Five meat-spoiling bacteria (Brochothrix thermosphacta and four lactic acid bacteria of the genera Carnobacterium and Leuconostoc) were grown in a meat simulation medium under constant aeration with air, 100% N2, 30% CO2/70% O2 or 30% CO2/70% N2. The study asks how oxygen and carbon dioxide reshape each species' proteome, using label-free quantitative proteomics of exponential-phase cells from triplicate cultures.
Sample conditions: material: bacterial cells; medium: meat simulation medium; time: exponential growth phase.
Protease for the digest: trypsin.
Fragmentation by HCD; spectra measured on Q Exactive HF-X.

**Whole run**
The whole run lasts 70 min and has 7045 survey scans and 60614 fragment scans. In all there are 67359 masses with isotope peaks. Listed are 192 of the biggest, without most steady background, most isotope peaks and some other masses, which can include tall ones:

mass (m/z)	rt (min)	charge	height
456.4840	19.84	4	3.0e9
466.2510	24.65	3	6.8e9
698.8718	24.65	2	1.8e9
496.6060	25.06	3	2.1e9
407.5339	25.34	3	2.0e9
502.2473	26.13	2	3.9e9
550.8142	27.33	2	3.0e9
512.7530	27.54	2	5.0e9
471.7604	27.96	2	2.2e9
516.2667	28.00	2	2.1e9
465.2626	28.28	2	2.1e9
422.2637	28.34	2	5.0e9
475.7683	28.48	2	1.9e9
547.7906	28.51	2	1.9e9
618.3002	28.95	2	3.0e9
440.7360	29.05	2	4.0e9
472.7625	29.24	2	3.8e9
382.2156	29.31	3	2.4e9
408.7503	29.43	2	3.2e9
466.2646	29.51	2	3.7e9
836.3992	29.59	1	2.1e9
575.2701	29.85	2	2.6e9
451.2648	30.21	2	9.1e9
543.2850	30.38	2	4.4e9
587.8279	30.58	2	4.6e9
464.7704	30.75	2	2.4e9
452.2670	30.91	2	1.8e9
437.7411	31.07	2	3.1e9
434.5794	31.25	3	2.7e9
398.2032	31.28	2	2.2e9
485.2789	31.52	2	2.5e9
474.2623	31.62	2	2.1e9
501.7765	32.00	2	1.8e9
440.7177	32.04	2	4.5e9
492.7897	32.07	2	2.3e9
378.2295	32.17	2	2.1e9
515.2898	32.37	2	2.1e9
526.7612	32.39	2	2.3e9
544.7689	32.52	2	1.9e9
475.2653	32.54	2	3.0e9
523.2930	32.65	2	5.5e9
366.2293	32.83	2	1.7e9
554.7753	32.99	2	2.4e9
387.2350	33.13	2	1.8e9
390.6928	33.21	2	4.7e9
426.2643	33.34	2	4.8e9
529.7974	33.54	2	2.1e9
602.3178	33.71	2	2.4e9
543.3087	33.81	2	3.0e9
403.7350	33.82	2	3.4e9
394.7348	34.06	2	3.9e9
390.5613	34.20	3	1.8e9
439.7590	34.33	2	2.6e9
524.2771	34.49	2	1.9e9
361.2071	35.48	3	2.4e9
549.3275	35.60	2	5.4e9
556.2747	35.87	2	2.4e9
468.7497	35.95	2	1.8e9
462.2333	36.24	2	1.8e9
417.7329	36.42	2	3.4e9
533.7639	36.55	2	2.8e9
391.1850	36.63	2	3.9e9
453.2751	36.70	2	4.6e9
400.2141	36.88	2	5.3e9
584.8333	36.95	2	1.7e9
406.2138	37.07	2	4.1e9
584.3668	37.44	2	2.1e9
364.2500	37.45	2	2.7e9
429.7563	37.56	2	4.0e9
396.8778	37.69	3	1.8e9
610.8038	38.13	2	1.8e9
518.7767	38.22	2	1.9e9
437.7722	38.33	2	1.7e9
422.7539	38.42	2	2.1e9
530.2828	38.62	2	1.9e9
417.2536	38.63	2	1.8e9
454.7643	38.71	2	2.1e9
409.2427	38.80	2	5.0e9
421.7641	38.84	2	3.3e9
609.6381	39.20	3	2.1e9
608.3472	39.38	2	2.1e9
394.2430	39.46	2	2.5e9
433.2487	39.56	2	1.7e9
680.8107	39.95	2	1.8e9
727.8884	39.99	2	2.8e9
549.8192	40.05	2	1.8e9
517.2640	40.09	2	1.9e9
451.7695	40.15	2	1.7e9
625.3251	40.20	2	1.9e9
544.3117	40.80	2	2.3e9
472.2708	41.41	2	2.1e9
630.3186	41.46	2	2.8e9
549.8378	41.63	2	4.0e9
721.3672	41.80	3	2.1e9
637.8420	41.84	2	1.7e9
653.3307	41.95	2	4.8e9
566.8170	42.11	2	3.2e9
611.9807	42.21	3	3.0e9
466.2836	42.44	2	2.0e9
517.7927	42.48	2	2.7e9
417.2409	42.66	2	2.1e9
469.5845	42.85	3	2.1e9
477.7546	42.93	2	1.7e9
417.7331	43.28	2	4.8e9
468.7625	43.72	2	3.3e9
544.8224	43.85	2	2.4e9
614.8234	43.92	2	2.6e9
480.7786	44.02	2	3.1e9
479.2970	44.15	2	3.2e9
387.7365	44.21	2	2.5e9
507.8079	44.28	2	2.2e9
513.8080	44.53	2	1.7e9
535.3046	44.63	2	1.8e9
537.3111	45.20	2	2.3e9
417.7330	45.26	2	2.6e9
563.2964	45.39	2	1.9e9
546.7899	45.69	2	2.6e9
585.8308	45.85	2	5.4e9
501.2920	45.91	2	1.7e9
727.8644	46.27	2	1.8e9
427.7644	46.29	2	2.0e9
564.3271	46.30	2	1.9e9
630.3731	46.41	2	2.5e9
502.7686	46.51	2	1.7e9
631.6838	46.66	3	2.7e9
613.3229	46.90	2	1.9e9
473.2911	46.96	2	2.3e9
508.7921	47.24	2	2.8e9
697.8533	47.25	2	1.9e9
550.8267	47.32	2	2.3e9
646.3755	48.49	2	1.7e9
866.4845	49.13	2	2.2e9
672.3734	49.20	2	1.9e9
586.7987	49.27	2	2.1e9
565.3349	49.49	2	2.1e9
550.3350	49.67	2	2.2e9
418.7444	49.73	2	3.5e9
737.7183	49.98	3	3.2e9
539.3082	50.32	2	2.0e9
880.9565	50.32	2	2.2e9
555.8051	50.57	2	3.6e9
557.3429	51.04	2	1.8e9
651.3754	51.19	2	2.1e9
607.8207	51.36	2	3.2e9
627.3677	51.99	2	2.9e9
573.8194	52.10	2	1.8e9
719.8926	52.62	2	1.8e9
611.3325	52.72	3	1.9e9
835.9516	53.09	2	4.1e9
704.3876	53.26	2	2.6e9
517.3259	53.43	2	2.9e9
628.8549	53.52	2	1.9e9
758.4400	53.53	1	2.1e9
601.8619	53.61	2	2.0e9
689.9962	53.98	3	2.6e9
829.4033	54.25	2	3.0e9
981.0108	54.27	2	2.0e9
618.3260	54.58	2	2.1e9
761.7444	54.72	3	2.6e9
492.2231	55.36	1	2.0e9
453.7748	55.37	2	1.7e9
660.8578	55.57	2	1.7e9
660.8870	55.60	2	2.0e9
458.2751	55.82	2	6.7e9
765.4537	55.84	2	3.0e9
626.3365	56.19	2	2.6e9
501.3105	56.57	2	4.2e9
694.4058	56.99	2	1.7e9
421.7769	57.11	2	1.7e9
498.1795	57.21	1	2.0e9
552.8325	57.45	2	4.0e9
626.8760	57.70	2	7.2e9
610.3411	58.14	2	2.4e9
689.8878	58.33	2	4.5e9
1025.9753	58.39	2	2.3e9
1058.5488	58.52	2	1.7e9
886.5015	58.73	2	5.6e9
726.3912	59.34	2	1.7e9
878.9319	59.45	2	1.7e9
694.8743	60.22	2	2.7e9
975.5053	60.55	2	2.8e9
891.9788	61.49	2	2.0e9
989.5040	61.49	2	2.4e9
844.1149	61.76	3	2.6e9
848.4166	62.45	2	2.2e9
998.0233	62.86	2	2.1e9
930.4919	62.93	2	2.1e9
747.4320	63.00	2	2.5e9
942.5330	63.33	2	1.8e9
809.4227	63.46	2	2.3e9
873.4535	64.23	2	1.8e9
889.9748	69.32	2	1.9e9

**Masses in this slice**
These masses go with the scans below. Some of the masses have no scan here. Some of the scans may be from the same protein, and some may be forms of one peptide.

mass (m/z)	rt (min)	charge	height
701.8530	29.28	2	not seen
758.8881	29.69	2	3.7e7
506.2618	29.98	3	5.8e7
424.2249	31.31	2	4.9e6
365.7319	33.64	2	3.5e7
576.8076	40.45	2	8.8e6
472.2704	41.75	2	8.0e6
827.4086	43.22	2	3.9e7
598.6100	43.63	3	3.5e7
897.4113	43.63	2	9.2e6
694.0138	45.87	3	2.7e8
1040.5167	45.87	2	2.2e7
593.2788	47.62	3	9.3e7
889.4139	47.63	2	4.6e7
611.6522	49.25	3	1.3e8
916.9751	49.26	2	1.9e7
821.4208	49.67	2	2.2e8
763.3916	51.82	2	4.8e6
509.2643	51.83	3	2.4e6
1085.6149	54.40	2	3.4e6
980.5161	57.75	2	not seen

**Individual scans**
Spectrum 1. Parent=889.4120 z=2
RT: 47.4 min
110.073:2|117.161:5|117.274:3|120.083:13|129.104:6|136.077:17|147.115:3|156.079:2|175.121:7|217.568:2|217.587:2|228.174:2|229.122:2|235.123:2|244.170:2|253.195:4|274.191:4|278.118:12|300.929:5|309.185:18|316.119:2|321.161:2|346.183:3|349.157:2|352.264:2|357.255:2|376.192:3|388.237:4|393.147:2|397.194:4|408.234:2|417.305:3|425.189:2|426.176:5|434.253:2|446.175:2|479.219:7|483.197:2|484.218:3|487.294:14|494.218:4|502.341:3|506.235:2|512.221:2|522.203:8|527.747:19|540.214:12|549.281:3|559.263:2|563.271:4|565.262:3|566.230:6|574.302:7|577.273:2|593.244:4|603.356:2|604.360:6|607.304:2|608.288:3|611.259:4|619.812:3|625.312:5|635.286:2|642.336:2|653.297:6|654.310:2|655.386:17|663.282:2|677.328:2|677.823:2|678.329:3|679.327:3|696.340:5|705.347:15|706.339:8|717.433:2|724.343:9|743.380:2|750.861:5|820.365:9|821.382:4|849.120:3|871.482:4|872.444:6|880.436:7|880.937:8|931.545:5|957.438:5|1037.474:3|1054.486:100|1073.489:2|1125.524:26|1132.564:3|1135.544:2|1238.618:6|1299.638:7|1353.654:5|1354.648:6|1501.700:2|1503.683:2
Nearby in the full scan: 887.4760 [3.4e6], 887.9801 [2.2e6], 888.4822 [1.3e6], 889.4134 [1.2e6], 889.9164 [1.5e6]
Assignments: 175.121 (y(1) +R) | 274.191 (y(2) +V) | 388.237 (y(3) +N) | 574.302 (y(5) +GE) | 705.347 (y(6) +M) | 820.365 (y(7) +D) | 957.438 (y(8) +H) | 479.219 (y(8) 2+) | 1054.486 (y(9) +P) | 527.747 (y(9) 2+) | 1125.524 (y(10) +A) | 563.271 (y(10) 2+) | 1238.618 (y(11) +L) | 619.812 (y(11) 2+) | 1353.654 (y(12) +D) | 677.328 (y(12) 2+) | 750.861 (y(13) 2+ +F) | 278.118 (b(3) +GGY) | 425.189 (b(4) +F) | 540.214 (b(5) +D) | 653.297 (b(6) +L) | 724.343 (b(7) +A) | 821.382 (b(8) +P) | 1073.489 (b(10) +HD) | 1037.474 (y(9)-NH3) | 522.203 (b(5)-H2O) | 635.286 (b(6)-H2O) | 706.339 (b(7)-H2O) | 397.194 (a(4)) | 512.221 (a(5)) | 696.340 (a(7)) | 229.122 (internal DL) | 235.123 (internal PH) | 376.192 (internal FDL) | 483.197 (internal GYFD) | 110.073 (imm H) | 120.083 (imm F) | 136.077 (imm Y) | 677.823 (y(12) 2+ 13C) | 678.329 (y(12) 2+ 13C2) | 1354.648 (y(12) 13C)
What it could be: {"GGYFDLAPHDMGENVR": "high"}

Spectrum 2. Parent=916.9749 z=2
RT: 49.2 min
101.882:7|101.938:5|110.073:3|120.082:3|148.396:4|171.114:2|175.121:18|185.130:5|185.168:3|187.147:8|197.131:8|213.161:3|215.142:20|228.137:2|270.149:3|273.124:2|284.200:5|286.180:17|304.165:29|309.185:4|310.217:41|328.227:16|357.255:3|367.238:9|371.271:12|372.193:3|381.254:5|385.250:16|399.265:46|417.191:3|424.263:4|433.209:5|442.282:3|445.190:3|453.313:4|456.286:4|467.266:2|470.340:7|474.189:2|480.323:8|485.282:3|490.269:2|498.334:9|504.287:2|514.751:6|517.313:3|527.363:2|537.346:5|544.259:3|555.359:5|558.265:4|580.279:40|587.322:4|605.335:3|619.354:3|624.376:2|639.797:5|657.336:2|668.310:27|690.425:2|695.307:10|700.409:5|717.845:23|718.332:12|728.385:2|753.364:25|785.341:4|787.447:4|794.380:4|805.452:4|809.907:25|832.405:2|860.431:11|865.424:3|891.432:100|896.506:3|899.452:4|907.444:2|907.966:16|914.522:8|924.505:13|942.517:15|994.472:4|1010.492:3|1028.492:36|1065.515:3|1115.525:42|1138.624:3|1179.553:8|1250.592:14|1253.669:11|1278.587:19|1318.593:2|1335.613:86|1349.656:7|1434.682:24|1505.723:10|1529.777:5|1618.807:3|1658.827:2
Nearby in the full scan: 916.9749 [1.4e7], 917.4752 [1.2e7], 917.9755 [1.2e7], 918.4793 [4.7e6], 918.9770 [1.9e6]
Assignments: 175.121 (y(1) +R) | 304.165 (y(2) +E) | 433.209 (y(3) +E) | 580.279 (y(4) +F) | 695.307 (y(5) +D) | 794.380 (y(6) +V) | 891.432 (y(7) +P) | 1028.492 (y(8) +H) | 514.751 (y(8) 2+) | 1115.525 (y(9) +S) | 558.265 (y(9) 2+) | 1278.587 (y(10) +Y) | 639.797 (y(10) 2+) | 1335.613 (y(11) +G) | 668.310 (y(11) 2+) | 1434.682 (y(12) +V) | 717.845 (y(12) 2+) | 1505.723 (y(13) +A) | 753.364 (y(13) 2+) | 1618.807 (y(14) +L) | 809.907 (y(14) 2+) | 860.431 (y(15) 2+ +T) | 215.142 (b(2) +LT) | 328.227 (b(3) +L) | 399.265 (b(4) +A) | 498.334 (b(5) +V) | 555.359 (b(6) +G) | 805.452 (b(8) +YS) | 942.517 (b(9) +H) | 1253.669 (b(12) +PVD) | 1529.777 (b(14) +FE) | 1658.827 (b(15) +E) | 1318.593 (y(11)-NH3) | 197.131 (b(2)-H2O) | 310.217 (b(3)-H2O) | 381.254 (b(4)-H2O) | 480.323 (b(5)-H2O) | 537.346 (b(6)-H2O) | 700.409 (b(7)-H2O) | 787.447 (b(8)-H2O) | 924.505 (b(9)-H2O) | 187.147 (a(2)) | 371.271 (a(4)) | 470.340 (a(5)) | 527.363 (a(6)) | 914.522 (a(9)) | 907.966 (prec-H2O 2+) | 171.114 (internal AV) | 185.130 (internal LA) | 228.137 (internal AVG) | 284.200 (internal LAV) | 286.180 (internal TLA) | 385.250 (internal TLAV) | 445.190 (internal GYSH) | 110.073 (imm H) | 120.082 (imm F)
What it could be: {"LTLAVGYSHPVDFEER": "high"}
Likely also present: VLNSAVANAENNFSLDR (2+), giving 213.161 (b(2)) | 485.282 (b(5)) | 490.269 (y(4)) | 865.424 (y(7)) | 994.472 (y(8)) | 1065.515 (y(9)) | 1179.553 (y(10)) | 1250.592 (y(11)) | 1349.656 (y(12))

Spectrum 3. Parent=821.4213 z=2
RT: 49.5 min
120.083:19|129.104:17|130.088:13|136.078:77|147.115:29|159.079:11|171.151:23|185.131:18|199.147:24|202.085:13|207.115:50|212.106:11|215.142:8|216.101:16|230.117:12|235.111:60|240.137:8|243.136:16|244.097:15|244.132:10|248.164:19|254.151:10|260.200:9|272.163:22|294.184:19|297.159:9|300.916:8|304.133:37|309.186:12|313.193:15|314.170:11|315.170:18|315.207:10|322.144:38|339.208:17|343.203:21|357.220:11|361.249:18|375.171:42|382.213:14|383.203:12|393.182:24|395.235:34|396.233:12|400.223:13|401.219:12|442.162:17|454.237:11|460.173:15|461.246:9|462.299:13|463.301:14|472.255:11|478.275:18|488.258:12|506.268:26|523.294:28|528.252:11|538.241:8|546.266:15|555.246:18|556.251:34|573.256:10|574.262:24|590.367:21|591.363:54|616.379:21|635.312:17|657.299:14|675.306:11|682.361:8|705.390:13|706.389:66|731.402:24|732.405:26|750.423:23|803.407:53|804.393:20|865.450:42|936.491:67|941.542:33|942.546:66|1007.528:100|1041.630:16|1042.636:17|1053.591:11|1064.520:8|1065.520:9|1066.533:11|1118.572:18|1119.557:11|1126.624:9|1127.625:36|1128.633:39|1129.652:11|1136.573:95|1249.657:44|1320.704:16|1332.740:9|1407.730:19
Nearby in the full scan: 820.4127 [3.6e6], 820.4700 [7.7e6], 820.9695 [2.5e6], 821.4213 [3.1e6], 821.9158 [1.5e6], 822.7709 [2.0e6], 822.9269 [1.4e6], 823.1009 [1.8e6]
Assignments: 147.115 (y(1) +K) | 294.184 (y(2) +F) | 395.235 (y(3) +T) | 523.294 (y(4) +Q) | 750.423 (y(6) +NI) | 865.450 (y(7) +D) | 936.491 (y(8) +A) | 1007.528 (y(9) +A) | 1136.573 (y(10) +E) | 1249.657 (y(11) +L) | 1320.704 (y(12) +A) | 1407.730 (y(13) +S) | 235.111 (b(2) +YA) | 322.144 (b(3) +S) | 393.182 (b(4) +A) | 506.268 (b(5) +L) | 635.312 (b(6) +E) | 129.104 (y(1)-H2O) | 130.088 (y(1)-NH3) | 1118.572 (y(10)-H2O) | 304.133 (b(3)-H2O) | 375.171 (b(4)-H2O) | 488.258 (b(5)-H2O) | 207.115 (a(2)) | 478.275 (a(5)) | 159.079 (internal AS) | 185.131 (internal AL) | 212.106 (internal QT-H2O) | 215.142 (internal LE-CO) | 230.117 (internal QT) | 243.136 (internal LE) | 254.151 (internal SAL-H2O) | 272.163 (internal SAL) | 343.203 (internal IQT) | 120.083 (imm F) | 136.078 (imm Y)
What it could be: {"YASALEAADNIQTFK": "high"}
Likely also present: VVNSLGQPIDGLGEIK (2+), giving 199.147 (b(2)) | 260.200 (y(2)) | 313.193 (b(3)) | 400.223 (b(4)) | 731.402 (y(7)) | 941.542 (y(9)) | 1126.624 (y(11))

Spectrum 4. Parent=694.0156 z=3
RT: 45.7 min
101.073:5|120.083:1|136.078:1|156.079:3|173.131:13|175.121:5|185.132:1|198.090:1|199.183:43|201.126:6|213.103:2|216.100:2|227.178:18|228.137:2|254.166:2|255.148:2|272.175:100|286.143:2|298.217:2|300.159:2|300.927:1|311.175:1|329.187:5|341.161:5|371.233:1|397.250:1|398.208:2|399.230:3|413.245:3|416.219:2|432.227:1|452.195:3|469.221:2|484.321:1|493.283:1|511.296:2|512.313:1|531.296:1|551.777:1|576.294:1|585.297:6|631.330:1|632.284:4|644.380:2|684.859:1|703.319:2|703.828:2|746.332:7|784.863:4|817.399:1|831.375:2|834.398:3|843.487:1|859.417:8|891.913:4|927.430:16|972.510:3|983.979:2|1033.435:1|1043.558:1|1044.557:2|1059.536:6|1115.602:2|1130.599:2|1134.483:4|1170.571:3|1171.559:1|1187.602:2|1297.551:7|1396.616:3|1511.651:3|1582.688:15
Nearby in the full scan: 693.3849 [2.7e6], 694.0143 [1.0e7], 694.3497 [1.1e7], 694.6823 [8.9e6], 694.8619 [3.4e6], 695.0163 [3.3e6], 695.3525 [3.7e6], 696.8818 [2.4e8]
Assignments: 175.121 (y(1) +R) | 272.175 (y(2) +P) | 817.399 (y(7)) | 551.777 (y(9) 2+ +RE) | 784.863 (y(13) 2+) | 834.398 (y(14) 2+ +V) | 891.913 (y(15) 2+ +D) | 927.430 (y(16) 2+ +A) | 983.979 (y(17) 2+ +I) | 227.178 (b(2) +LI) | 298.217 (b(3) +A) | 413.245 (b(4) +D) | 512.313 (b(5) +V) | 254.166 (y(2)-H2O) | 255.148 (y(2)-NH3) | 199.183 (a(2)) | 484.321 (a(5)) | 185.132 (internal IA) | 286.143 (internal ADV) | 300.159 (internal IAD) | 399.230 (internal IADV) | 120.083 (imm F) | 136.078 (imm Y)
What it could be: {"LIADVYTSDREPFEGDPR": "high"}
Likely also present: SALAADNVLVQER (2+), giving 432.227 (y(3)) | 531.296 (y(4)) | 644.380 (y(5)) | 1043.558 (y(9))

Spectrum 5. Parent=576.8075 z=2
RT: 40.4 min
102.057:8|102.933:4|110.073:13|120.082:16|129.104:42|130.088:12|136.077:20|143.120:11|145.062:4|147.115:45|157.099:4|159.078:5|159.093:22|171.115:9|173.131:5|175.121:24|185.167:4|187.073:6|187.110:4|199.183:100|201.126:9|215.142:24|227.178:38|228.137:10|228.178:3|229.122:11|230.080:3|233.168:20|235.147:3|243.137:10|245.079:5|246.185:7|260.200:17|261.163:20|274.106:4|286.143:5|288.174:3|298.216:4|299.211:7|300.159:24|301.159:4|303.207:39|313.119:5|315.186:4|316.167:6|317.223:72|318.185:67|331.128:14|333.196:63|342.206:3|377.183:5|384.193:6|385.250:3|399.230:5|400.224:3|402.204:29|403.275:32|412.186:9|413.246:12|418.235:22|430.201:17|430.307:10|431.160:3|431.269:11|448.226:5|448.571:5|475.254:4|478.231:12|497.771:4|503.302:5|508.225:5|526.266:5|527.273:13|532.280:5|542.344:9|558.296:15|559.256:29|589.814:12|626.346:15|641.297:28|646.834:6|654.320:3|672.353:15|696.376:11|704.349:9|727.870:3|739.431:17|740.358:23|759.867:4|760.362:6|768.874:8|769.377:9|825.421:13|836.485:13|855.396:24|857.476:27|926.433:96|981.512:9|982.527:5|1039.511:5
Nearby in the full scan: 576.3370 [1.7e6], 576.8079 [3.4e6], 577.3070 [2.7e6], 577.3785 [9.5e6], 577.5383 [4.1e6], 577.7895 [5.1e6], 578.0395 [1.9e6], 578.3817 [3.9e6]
Relative to scan 4, the neutral mass is about 927.42 Da lighter. Recurring here: scan 4's b(2), b(3), b(4) and y(1).
Assignments: 175.121 (y(1) +R) | 377.183 (y(3) +SD) | 478.231 (y(4) +T) | 641.297 (y(5) +Y) | 855.396 (y(7) +DV) | 926.433 (y(8) +A) | 1039.511 (y(9) +I) | 227.178 (b(2) +LI) | 298.216 (b(3) +A) | 413.246 (b(4) +D) | 199.183 (a(2)) | 385.250 (a(4)) | 286.143 (internal ADV) | 300.159 (internal IAD) | 399.230 (internal IADV) | 136.077 (imm Y)
What it could be: {"LIADVYTSDR": "high"}
Likely also present: DGTGELVYEPSGHEPHVIAGSR (4+), giving 274.106 (b(3)) | 331.128 (b(4)) | 503.302 (y(5)) | 739.431 (y(7)) | 836.485 (y(8))

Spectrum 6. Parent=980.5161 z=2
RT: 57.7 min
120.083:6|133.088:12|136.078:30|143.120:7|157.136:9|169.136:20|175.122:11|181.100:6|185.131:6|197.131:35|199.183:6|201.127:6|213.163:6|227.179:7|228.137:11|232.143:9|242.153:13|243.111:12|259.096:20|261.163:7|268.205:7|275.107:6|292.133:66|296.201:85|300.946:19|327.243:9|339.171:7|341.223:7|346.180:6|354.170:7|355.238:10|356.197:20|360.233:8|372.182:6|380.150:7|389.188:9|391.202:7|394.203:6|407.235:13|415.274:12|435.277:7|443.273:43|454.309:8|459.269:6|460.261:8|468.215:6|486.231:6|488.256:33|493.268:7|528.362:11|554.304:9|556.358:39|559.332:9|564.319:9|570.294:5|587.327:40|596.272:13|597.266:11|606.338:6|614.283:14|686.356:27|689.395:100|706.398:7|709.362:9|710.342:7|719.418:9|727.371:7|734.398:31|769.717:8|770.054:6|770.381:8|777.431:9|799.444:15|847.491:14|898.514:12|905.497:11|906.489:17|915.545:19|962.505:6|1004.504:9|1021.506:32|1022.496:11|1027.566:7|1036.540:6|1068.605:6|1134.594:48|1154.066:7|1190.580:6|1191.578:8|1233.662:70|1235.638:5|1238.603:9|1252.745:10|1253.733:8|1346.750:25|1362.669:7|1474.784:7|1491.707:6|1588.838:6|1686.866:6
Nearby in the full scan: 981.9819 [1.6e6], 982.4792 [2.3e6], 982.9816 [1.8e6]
Assignments: 175.122 (y(1) +R) | 435.277 (y(3) +FI) | 564.319 (y(4) +E) | 777.431 (y(6) +NV) | 906.489 (y(7) +E) | 1021.506 (y(8) +D) | 1134.594 (y(9) +I) | 1233.662 (y(10) +V) | 1346.750 (y(11) +I) | 1588.838 (y(13) +NQ) | 259.096 (b(2) +EE) | 372.182 (b(3) +I) | 486.231 (b(4) +N) | 614.283 (b(5) +Q) | 727.371 (b(6) +I) | 354.170 (b(3)-H2O) | 468.215 (b(4)-H2O) | 596.272 (b(5)-H2O) | 597.266 (b(5)-NH3) | 709.362 (b(6)-H2O) | 710.342 (b(6)-NH3) | 1036.540 (b(9)-H2O) | 341.223 (internal QIV) | 356.197 (internal INQ) | 454.309 (internal QIVI) | 120.083 (imm F)
What it could be: {"EEINQIVIDENVEFIR": "high"}

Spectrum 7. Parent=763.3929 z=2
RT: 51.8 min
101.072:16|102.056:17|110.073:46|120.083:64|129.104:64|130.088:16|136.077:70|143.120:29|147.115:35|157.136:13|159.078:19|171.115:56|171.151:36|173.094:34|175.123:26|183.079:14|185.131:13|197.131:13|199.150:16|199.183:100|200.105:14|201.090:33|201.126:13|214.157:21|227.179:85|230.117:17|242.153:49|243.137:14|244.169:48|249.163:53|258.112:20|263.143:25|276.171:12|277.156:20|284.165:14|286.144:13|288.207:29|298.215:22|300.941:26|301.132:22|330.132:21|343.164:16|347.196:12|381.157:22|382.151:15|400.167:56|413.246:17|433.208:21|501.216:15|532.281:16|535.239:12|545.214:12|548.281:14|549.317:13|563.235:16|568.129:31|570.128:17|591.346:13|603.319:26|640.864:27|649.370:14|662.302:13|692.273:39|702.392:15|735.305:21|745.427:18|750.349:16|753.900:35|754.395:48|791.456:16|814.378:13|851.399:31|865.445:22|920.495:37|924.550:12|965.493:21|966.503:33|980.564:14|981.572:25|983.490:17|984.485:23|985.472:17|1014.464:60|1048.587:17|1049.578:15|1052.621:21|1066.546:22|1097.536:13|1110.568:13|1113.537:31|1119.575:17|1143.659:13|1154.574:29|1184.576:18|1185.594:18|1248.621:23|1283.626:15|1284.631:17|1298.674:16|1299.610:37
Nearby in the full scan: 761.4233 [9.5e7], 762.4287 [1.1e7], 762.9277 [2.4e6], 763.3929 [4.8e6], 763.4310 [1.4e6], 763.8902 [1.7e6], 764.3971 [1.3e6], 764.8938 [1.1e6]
Relative to scan 5, the neutral mass is about 373.17 Da heavier. Shared peaks include scan 5's b(2), b(3) and b(4). Moved by the same mass: scan 5's y(1) to 548.281 (y(4) here), y(3) to 750.349 (y(6) here), y(4) to 851.399 (y(7) here), y(5) to 1014.464 (y(8) here), y(8) to 1299.610 (y(11) here).
Assignments: 263.143 (y(2) +PF) | 548.281 (y(4) +RE) | 750.349 (y(6) +SD) | 851.399 (y(7) +T) | 1014.464 (y(8) +Y) | 1113.537 (y(9) +V) | 1299.610 (y(11) +AD) | 227.179 (b(2) +LI) | 298.215 (b(3) +A) | 413.246 (b(4) +D) | 199.183 (a(2)) | 754.395 (prec-H2O 2+) | 286.144 (internal ADV) | 102.056 (imm E) | 120.083 (imm F) | 136.077 (imm Y)
What it could be: {"LIADVYTSDREPF": "high"}

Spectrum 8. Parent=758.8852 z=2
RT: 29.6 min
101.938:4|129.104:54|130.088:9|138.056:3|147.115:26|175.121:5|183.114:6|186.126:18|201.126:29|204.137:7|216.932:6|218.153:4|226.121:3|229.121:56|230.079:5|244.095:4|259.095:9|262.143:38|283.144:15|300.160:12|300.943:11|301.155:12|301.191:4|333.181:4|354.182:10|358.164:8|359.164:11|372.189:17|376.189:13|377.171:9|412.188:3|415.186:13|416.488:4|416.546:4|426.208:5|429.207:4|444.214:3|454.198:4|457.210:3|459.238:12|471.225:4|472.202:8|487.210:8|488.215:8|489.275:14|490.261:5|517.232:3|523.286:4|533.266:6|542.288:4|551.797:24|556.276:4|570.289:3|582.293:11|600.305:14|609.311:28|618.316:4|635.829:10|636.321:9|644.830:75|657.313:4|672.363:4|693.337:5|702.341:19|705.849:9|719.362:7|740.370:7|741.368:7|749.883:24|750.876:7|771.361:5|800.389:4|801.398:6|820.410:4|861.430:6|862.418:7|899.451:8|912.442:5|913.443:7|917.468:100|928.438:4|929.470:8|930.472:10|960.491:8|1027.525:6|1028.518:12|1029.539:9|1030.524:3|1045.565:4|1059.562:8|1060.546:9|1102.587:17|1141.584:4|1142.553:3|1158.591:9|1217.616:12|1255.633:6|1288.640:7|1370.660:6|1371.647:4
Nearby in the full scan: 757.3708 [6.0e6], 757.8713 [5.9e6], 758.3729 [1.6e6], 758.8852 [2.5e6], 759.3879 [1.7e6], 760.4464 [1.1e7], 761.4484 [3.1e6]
Assignments: 147.115 (y(1) +K) | 262.143 (y(2) +D) | 376.189 (y(3) +N) | 489.275 (y(4) +L) | 618.316 (y(5) +E) | 719.362 (y(6) +T) | 820.410 (y(7) +T) | 917.468 (y(8) +P) | 459.238 (y(8) 2+) | 1045.565 (y(9) +K) | 523.286 (y(9) 2+) | 1102.587 (y(10) +G) | 551.797 (y(10) 2+) | 1217.616 (y(11) +N(+0.98)) | 609.311 (y(11) 2+) | 644.830 (y(12) 2+ +A) | 702.341 (y(13) 2+ +D) | 229.121 (b(2) +LD) | 300.160 (b(3) +A) | 415.186 (b(4) +N(+0.98)) | 600.305 (b(6) +GK) | 899.451 (b(9) +PTT) | 1141.584 (b(11) +EL) | 1255.633 (b(12) +N) | 1370.660 (b(13) +D) | 129.104 (y(1)-H2O) | 130.088 (y(1)-NH3) | 359.164 (y(3)-NH3) | 635.829 (y(12)-H2O 2+) | 636.321 (y(12)-NH3 2+) | 693.337 (y(13)-H2O 2+) | 454.198 (b(5)-H2O) | 582.293 (b(6)-H2O) | 201.126 (a(2)) | 749.883 (prec-H2O 2+) | 186.126 (internal GK) | 230.079 (internal ND) | 244.095 (internal AN(+0.98)G) | 301.155 (internal N(+0.98)GK) | 372.189 (internal AN(+0.98)GK) | 542.288 (internal PTTEL)
What it could be: {"LDAN(+0.98)GKPTTELNDK": "high"}

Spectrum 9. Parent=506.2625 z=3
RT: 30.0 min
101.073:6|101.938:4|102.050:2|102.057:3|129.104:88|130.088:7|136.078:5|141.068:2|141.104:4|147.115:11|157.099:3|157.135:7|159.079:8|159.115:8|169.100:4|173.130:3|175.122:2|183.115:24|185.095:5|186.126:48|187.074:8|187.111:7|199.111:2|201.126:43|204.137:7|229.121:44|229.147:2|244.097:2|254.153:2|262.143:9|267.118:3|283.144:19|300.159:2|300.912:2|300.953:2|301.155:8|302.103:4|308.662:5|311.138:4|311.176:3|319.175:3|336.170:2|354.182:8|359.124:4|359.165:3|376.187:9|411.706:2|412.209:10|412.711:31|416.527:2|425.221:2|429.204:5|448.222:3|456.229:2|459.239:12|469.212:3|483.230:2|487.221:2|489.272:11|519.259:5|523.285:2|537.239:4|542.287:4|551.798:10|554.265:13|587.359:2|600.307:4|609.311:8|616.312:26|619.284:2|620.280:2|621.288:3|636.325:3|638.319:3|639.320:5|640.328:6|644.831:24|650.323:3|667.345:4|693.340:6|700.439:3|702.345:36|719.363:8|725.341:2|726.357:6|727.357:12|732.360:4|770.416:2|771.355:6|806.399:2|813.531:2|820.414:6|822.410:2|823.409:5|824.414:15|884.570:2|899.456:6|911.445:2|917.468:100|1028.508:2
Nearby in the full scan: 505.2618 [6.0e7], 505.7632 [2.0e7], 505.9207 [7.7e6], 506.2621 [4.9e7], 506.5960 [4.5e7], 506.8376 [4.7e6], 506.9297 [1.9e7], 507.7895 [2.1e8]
The same neutral mass as scan 8, at another charge and at about the same time. Recurring here: that scan's y(7), y(8), y(8) 2+, y(9) 2+, y(10) 2+, y(11) 2+, y(12) 2+ and y(13) 2+.
Assignments: 147.115 (y(1) +K) | 262.143 (y(2) +D) | 376.187 (y(3) +N) | 489.272 (y(4) +L) | 719.363 (y(6) +TE) | 820.414 (y(7) +T) | 917.468 (y(8) +P) | 459.239 (y(8) 2+) | 523.285 (y(9) 2+ +K) | 551.798 (y(10) 2+ +G) | 609.311 (y(11) 2+ +N(+0.98)) | 644.831 (y(12) 2+ +A) | 702.345 (y(13) 2+ +D) | 229.121 (b(2) +LD) | 300.159 (b(3) +A) | 600.307 (b(6) +N(+0.98)GK) | 899.456 (b(9) +PTT) | 1028.508 (b(10) +E) | 129.104 (y(1)-H2O) | 130.088 (y(1)-NH3) | 359.165 (y(3)-NH3) | 693.340 (y(13)-H2O 2+) | 201.126 (a(2)) | 244.097 (internal AN(+0.98)G) | 301.155 (internal N(+0.98)GK) | 302.103 (internal DAN(+0.98)) | 359.124 (internal DAN(+0.98)G) | 429.204 (internal PTTE) | 542.287 (internal PTTEL) | 102.057 (imm E)
What it could be: {"LDAN(+0.98)GKPTTELNDK": "high"}

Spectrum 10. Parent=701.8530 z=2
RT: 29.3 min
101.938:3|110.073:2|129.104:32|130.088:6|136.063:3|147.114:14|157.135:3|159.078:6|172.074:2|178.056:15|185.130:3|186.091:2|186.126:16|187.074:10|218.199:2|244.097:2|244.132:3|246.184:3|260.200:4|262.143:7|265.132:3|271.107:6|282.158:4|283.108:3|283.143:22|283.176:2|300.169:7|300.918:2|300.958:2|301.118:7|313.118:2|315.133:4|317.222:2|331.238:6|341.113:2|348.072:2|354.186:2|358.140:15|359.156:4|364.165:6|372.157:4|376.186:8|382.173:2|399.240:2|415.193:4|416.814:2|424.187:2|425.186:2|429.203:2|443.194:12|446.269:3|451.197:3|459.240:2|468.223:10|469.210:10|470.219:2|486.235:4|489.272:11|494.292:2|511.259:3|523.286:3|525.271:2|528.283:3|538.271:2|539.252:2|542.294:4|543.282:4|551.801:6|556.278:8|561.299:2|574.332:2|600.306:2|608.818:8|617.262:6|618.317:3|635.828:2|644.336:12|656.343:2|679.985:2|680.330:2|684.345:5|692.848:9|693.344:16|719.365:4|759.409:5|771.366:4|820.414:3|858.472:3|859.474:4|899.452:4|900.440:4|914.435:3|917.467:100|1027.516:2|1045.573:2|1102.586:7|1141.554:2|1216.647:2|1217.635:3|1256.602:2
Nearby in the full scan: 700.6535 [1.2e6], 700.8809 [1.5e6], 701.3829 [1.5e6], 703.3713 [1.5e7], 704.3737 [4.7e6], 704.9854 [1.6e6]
Against scan 8, the neutral mass is about 114.06 Da lighter. Shared peaks include that scan's y(6), y(7), y(8), y(8) 2+, y(9), y(9) 2+, y(10) and y(10) 2+. Shifted by that mass: that scan's b(4) to 301.118 (b(3) here), b(6) to 486.235 (b(5) here), b(11) to 1027.516 (b(10) here), b(12) to 1141.554 (b(11) here).
Assignments: 147.114 (y(1) +K) | 262.143 (y(2) +D) | 376.186 (y(3) +N) | 489.272 (y(4) +L) | 618.317 (y(5) +E) | 719.365 (y(6) +T) | 820.414 (y(7) +T) | 917.467 (y(8) +P) | 459.240 (y(8) 2+) | 1045.573 (y(9) +K) | 523.286 (y(9) 2+) | 1102.586 (y(10) +G) | 551.801 (y(10) 2+) | 608.818 (y(11) 2+ +N) | 644.336 (y(12) 2+ +A) | 187.074 (b(2) +DA) | 301.118 (b(3) +N) | 358.140 (b(4) +G) | 486.235 (b(5) +K) | 684.345 (b(7) +PT) | 914.435 (b(9) +TE) | 1027.516 (b(10) +L) | 1141.554 (b(11) +N) | 129.104 (y(1)-H2O) | 130.088 (y(1)-NH3) | 244.132 (y(2)-H2O) | 359.156 (y(3)-NH3) | 600.306 (y(5)-H2O) | 899.452 (y(8)-H2O) | 900.440 (y(8)-NH3) | 543.282 (y(10)-NH3 2+) | 635.828 (y(12)-NH3 2+) | 283.108 (b(3)-H2O) | 341.113 (b(4)-NH3) | 468.223 (b(5)-H2O) | 469.210 (b(5)-NH3) | 283.143 (b(6)-H2O 2+) | 159.078 (a(2)) | 656.343 (a(7)) | 692.848 (prec-H2O 2+) | 693.344 (prec-NH3 2+) | 172.074 (internal NG) | 186.091 (internal AN) | 186.126 (internal GK) | 300.169 (internal NGK) | 429.203 (internal PTTE)
What it could be: {"DANGKPTTELNDK": "high"}

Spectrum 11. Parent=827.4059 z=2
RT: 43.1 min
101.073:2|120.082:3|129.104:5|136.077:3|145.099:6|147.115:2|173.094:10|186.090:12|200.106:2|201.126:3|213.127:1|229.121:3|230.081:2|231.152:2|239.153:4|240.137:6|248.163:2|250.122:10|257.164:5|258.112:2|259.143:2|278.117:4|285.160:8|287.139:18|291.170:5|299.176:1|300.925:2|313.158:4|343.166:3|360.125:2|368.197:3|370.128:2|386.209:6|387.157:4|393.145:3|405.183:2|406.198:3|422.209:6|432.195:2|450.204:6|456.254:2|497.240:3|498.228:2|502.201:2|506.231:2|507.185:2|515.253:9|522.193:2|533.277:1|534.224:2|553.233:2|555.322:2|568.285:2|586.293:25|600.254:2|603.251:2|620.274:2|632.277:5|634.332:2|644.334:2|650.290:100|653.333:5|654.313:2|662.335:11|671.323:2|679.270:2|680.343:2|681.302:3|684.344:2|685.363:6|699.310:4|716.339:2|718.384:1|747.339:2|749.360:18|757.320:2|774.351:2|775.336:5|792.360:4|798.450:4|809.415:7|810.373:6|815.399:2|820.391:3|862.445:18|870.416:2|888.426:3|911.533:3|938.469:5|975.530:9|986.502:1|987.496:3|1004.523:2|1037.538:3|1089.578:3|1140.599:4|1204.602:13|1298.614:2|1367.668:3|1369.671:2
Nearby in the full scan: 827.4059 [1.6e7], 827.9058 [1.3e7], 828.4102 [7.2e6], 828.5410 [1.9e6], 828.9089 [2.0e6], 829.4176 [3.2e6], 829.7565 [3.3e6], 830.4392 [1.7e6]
Assignments: 147.115 (y(1) +K) | 248.163 (y(2) +T) | 653.333 (y(6)) | 809.415 (y(8) +GV) | 938.469 (y(9) +E) | 1037.538 (y(10) +V) | 1298.614 (y(12) +NM(+15.99)) | 1369.671 (y(13) +A) | 186.090 (b(2) +AN) | 285.160 (b(3) +V) | 716.339 (b(7)) | 129.104 (y(1)-H2O) | 600.254 (b(6)-NH3) | 257.164 (a(3)) | 120.082 (imm F)
What it could be: {"ANVANM(+15.99)VEGVSNGFTK": "fairly high"}
Likely also present: TANYNNILVPM(+15.99)DGSK (2+), giving 173.094 (b(2)) | 287.139 (b(3)) | 291.170 (y(3)) | 406.198 (y(4)) | 450.204 (b(4)) | 553.233 (y(5)) | 650.290 (y(6)) | 749.360 (y(7)) | 862.445 (y(8)) | 975.530 (y(9)) | 1089.578 (y(10))

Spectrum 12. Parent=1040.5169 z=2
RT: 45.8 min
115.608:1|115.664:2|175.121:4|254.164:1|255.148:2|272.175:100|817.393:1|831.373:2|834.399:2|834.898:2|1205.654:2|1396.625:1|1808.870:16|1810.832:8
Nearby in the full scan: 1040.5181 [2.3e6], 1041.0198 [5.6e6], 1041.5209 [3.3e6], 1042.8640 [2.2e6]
Same neutral mass as scan 4, at another charge and at about the same time. The peaks in common include that scan's y(1), y(2), y(7) and y(14) 2+.
Assignments: 175.121 (y(1) +R) | 272.175 (y(2) +P) | 817.393 (y(7)) | 834.399 (y(14) 2+) | 1808.870 (b(16)) | 254.164 (y(2)-H2O) | 255.148 (y(2)-NH3) | 834.898 (y(14) 2+ 13C)
What it could be: {"LIADVYTSDREPFEGDPR": "low"}

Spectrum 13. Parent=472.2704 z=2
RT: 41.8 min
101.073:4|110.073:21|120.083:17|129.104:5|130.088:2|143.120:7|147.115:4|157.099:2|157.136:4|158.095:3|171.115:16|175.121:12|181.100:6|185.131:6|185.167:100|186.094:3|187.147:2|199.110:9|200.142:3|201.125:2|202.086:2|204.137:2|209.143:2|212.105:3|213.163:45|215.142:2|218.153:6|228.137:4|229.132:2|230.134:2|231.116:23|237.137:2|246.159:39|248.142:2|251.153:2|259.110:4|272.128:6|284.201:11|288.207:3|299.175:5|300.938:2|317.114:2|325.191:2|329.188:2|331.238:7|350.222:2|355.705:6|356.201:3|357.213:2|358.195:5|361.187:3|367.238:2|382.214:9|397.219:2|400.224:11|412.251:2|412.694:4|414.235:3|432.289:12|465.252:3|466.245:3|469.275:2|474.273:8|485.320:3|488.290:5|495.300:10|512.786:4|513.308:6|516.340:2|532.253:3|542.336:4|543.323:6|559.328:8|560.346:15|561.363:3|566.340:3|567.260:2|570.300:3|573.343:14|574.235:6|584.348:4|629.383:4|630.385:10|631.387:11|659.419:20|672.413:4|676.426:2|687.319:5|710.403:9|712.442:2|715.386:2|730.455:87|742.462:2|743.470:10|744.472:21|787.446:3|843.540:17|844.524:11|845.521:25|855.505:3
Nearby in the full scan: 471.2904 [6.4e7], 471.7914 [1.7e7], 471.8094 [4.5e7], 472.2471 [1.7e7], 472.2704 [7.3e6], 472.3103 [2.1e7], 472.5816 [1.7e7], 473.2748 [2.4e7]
Assignments: 175.121 (y(1) +R) | 288.207 (y(2) +I) | 488.290 (y(4) +AE) | 559.328 (y(5) +A) | 672.413 (y(6) +L) | 787.446 (y(7) +D) | 157.099 (b(2) +VG) | 272.128 (b(3) +D) | 158.095 (y(1)-NH3) | 400.224 (y(3)-NH3) | 129.104 (a(2))
What it could be: {"VGDLAAEIR": "fairly high"}
Likely also present: QFDSNLHVIDAR (3+), giving 246.159 (y(2)) | 361.187 (y(3)) | 474.273 (y(4)) | 573.343 (y(5)) | 710.403 (y(6))

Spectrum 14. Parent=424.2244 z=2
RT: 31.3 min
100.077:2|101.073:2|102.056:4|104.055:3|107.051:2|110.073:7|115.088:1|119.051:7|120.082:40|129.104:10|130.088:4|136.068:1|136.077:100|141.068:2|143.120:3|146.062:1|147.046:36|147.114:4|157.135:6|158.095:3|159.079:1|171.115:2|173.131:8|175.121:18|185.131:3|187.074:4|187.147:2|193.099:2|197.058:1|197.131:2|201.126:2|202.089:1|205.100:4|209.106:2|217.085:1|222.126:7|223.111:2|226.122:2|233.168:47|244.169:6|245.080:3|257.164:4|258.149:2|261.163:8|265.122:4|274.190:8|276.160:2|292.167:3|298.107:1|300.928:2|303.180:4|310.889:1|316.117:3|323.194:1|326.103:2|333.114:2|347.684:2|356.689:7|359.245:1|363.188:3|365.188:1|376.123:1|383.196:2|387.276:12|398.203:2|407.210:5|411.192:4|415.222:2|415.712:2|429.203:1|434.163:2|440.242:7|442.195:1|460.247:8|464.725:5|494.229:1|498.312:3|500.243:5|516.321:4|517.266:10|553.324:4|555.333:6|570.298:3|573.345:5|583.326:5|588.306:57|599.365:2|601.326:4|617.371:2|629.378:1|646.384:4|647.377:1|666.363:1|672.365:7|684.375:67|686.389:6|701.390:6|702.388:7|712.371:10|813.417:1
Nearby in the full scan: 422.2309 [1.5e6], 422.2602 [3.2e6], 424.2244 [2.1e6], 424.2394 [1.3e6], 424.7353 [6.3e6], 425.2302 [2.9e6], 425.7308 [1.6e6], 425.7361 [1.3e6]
Assignments: no assignments
What it could be: not identified

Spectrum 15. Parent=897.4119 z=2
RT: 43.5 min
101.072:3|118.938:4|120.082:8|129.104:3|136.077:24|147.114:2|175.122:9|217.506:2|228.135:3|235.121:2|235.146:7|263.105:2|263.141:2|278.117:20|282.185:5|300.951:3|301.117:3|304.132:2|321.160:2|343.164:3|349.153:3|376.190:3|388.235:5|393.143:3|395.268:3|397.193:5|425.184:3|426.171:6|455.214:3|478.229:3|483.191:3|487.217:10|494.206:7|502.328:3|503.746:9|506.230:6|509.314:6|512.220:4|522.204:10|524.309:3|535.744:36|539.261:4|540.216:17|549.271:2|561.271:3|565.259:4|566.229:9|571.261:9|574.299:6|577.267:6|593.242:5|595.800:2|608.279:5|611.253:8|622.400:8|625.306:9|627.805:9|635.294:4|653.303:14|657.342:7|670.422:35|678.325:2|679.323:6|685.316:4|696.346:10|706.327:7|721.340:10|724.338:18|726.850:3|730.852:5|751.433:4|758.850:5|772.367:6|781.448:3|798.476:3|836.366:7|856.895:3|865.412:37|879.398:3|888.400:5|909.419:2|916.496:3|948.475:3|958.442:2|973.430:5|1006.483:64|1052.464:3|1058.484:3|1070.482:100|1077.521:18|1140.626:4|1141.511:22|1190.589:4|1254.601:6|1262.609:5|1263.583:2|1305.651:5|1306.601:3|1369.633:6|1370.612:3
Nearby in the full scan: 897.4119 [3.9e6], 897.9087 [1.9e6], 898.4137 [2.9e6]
Against scan 1, this peptide measures about 16.00 Da heavier. Shared peaks include that scan's b(3), b(4), b(5), b(6), b(7), y(1), y(3) and y(5). Shifted by that mass, divided by the ion's charge: that scan's y(6) to 721.340, y(7) to 836.366, y(8) to 973.430, y(8) 2+ to 487.217, y(9) to 1070.482.
Assignments: 175.122 (y(1) +R) | 388.235 (y(3) +NV) | 574.299 (y(5) +GE) | 721.340 (y(6) +M(+15.99)) | 836.366 (y(7) +D) | 973.430 (y(8) +H) | 487.217 (y(8) 2+) | 1070.482 (y(9) +P) | 535.744 (y(9) 2+) | 1141.511 (y(10) +A) | 571.261 (y(10) 2+) | 1254.601 (y(11) +L) | 627.805 (y(11) 2+) | 1369.633 (y(12) +D) | 685.316 (y(12) 2+) | 758.850 (y(13) 2+ +F) | 278.117 (b(3) +GGY) | 425.184 (b(4) +F) | 540.216 (b(5) +D) | 653.303 (b(6) +L) | 724.338 (b(7) +A) | 958.442 (b(9) +PH) | 657.342 (y(6)-CH4SO) | 772.367 (y(7)-CH4SO) | 1006.483 (y(9)-CH4SO) | 1052.464 (y(9)-H2O) | 503.746 (y(9)-CH4SO 2+) | 1077.521 (y(10)-CH4SO) | 539.261 (y(10)-CH4SO 2+) | 522.204 (b(5)-H2O) | 635.294 (b(6)-H2O) | 706.327 (b(7)-H2O) | 397.193 (a(4)) | 512.220 (a(5)) | 625.306 (a(6)) | 696.346 (a(7)) | 865.412 (prec-CH4SO 2+) | 888.400 (prec-H2O 2+) | 235.121 (internal PH) | 263.105 (internal FD) | 282.185 (internal LAP) | 301.117 (internal GEN) | 343.164 (internal ENV) | 376.190 (internal FDL) | 426.171 (internal YFD) | 483.191 (internal GYFD) | 120.082 (imm F) | 136.077 (imm Y)
What it could be: {"GGYFDLAPHDM(+15.99)GENVR": "high"}

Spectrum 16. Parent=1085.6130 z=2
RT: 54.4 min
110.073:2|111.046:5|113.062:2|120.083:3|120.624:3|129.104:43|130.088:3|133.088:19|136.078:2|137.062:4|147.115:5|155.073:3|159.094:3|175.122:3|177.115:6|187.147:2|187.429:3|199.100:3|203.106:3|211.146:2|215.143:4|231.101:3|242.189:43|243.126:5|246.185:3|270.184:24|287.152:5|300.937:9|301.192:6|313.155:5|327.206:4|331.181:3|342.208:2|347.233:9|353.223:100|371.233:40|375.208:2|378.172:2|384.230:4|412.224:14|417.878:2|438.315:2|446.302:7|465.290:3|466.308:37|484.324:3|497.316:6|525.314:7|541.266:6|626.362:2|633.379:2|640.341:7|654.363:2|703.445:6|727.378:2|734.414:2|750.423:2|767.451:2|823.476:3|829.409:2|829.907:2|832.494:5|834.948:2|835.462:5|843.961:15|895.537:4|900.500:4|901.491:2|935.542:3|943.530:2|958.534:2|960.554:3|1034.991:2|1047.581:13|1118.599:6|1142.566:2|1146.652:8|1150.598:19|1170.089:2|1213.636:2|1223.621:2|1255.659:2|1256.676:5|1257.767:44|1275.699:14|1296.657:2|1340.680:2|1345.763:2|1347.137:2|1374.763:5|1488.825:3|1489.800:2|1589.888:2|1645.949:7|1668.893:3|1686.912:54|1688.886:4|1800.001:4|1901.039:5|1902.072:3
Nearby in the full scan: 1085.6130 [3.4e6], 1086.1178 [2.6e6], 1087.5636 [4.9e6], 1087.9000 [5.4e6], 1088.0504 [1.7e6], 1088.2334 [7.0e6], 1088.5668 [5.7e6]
Assignments: 147.115 (y(1) +K) | 246.185 (y(2) +V) | 347.233 (y(3) +T) | 446.302 (y(4) +V) | 703.445 (y(7) +GTV) | 832.494 (y(8) +E) | 960.554 (y(9) +Q) | 1047.581 (y(10) +S) | 1146.652 (y(11) +V) | 1275.699 (y(12) +E) | 1374.763 (y(13) +V) | 1686.912 (y(16) +PTN) | 843.961 (y(16) 2+) | 1800.001 (y(17) +L) | 900.500 (y(17) 2+) | 1901.039 (y(18) +T) | 270.184 (b(2) +(+57.02)-VI) | 371.233 (b(3) +T) | 484.324 (b(4) +L) | 895.537 (b(8)) | 130.088 (y(1)-NH3) | 943.530 (y(9)-NH3) | 1668.893 (y(16)-H2O) | 834.948 (y(16)-H2O 2+) | 353.223 (b(3)-H2O) | 466.308 (b(4)-H2O) | 129.104 (a(1)) | 242.189 (a(2)) | 187.147 (internal IT-CO) | 211.146 (internal LP) | 215.143 (internal IT) | 313.155 (internal PTN) | 412.224 (internal PTNV) | 541.266 (internal PTNVE) | 640.341 (internal PTNVEV)
What it could be: {"(+57.02)-VITLPTNVEVSQEGTVVTVK": "medium"}

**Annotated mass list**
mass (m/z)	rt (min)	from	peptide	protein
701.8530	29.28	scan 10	DANGKPTTELNDK	glnA
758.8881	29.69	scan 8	LDAN(+0.98)GKPTTELNDK	glnA
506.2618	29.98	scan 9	LDAN(+0.98)GKPTTELNDK	glnA
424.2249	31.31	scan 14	unlabelled	-
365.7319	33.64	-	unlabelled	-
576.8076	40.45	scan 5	LIADVYTSDR	glnA
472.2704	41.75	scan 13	VGDLAAEIR	rplF
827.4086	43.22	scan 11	ANVANM(+15.99)VEGVSNGFTK	rplF
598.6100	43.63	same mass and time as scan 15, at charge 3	GGYFDLAPHDM(+15.99)GENVR	glnA
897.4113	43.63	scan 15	GGYFDLAPHDM(+15.99)GENVR	glnA
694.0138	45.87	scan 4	LIADVYTSDREPFEGDPR	glnA
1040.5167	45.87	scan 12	LIADVYTSDREPFEGDPR (uncertain)	glnA, if the peptide is right
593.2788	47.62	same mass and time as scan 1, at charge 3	GGYFDLAPHDMGENVR	glnA
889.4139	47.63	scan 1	GGYFDLAPHDMGENVR	glnA
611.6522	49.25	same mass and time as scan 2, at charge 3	LTLAVGYSHPVDFEER	rplF
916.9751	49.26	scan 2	LTLAVGYSHPVDFEER	rplF
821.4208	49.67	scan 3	YASALEAADNIQTFK	glnA
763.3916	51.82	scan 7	LIADVYTSDREPF	glnA
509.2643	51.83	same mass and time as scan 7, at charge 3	LIADVYTSDREPF	glnA
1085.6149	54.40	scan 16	(+57.02)-VITLPTNVEVSQEGTVVTVK (uncertain)	rplF, if the peptide is right
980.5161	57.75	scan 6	EEINQIVIDENVEFIR	glnA

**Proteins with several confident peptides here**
- Scans 1, 3, 4, 5, 6, 7, 8, 9, 10 and 15: 8 peptides of Glutamine synthetase (glnA, A0A9Q3XSG2). These scans cover residues 9-24, 96-113, 144-173 and 205-219 of its 448 residues. Scan 12 may belong here too.
- Scans 2, 11 and 13: 3 peptides of Large ribosomal subunit protein uL6 (rplF, A0A9Q3SUR7). These scans cover residues 70-85, 103-118 and 141-149 of its 178 residues. Scan 16 may belong here too.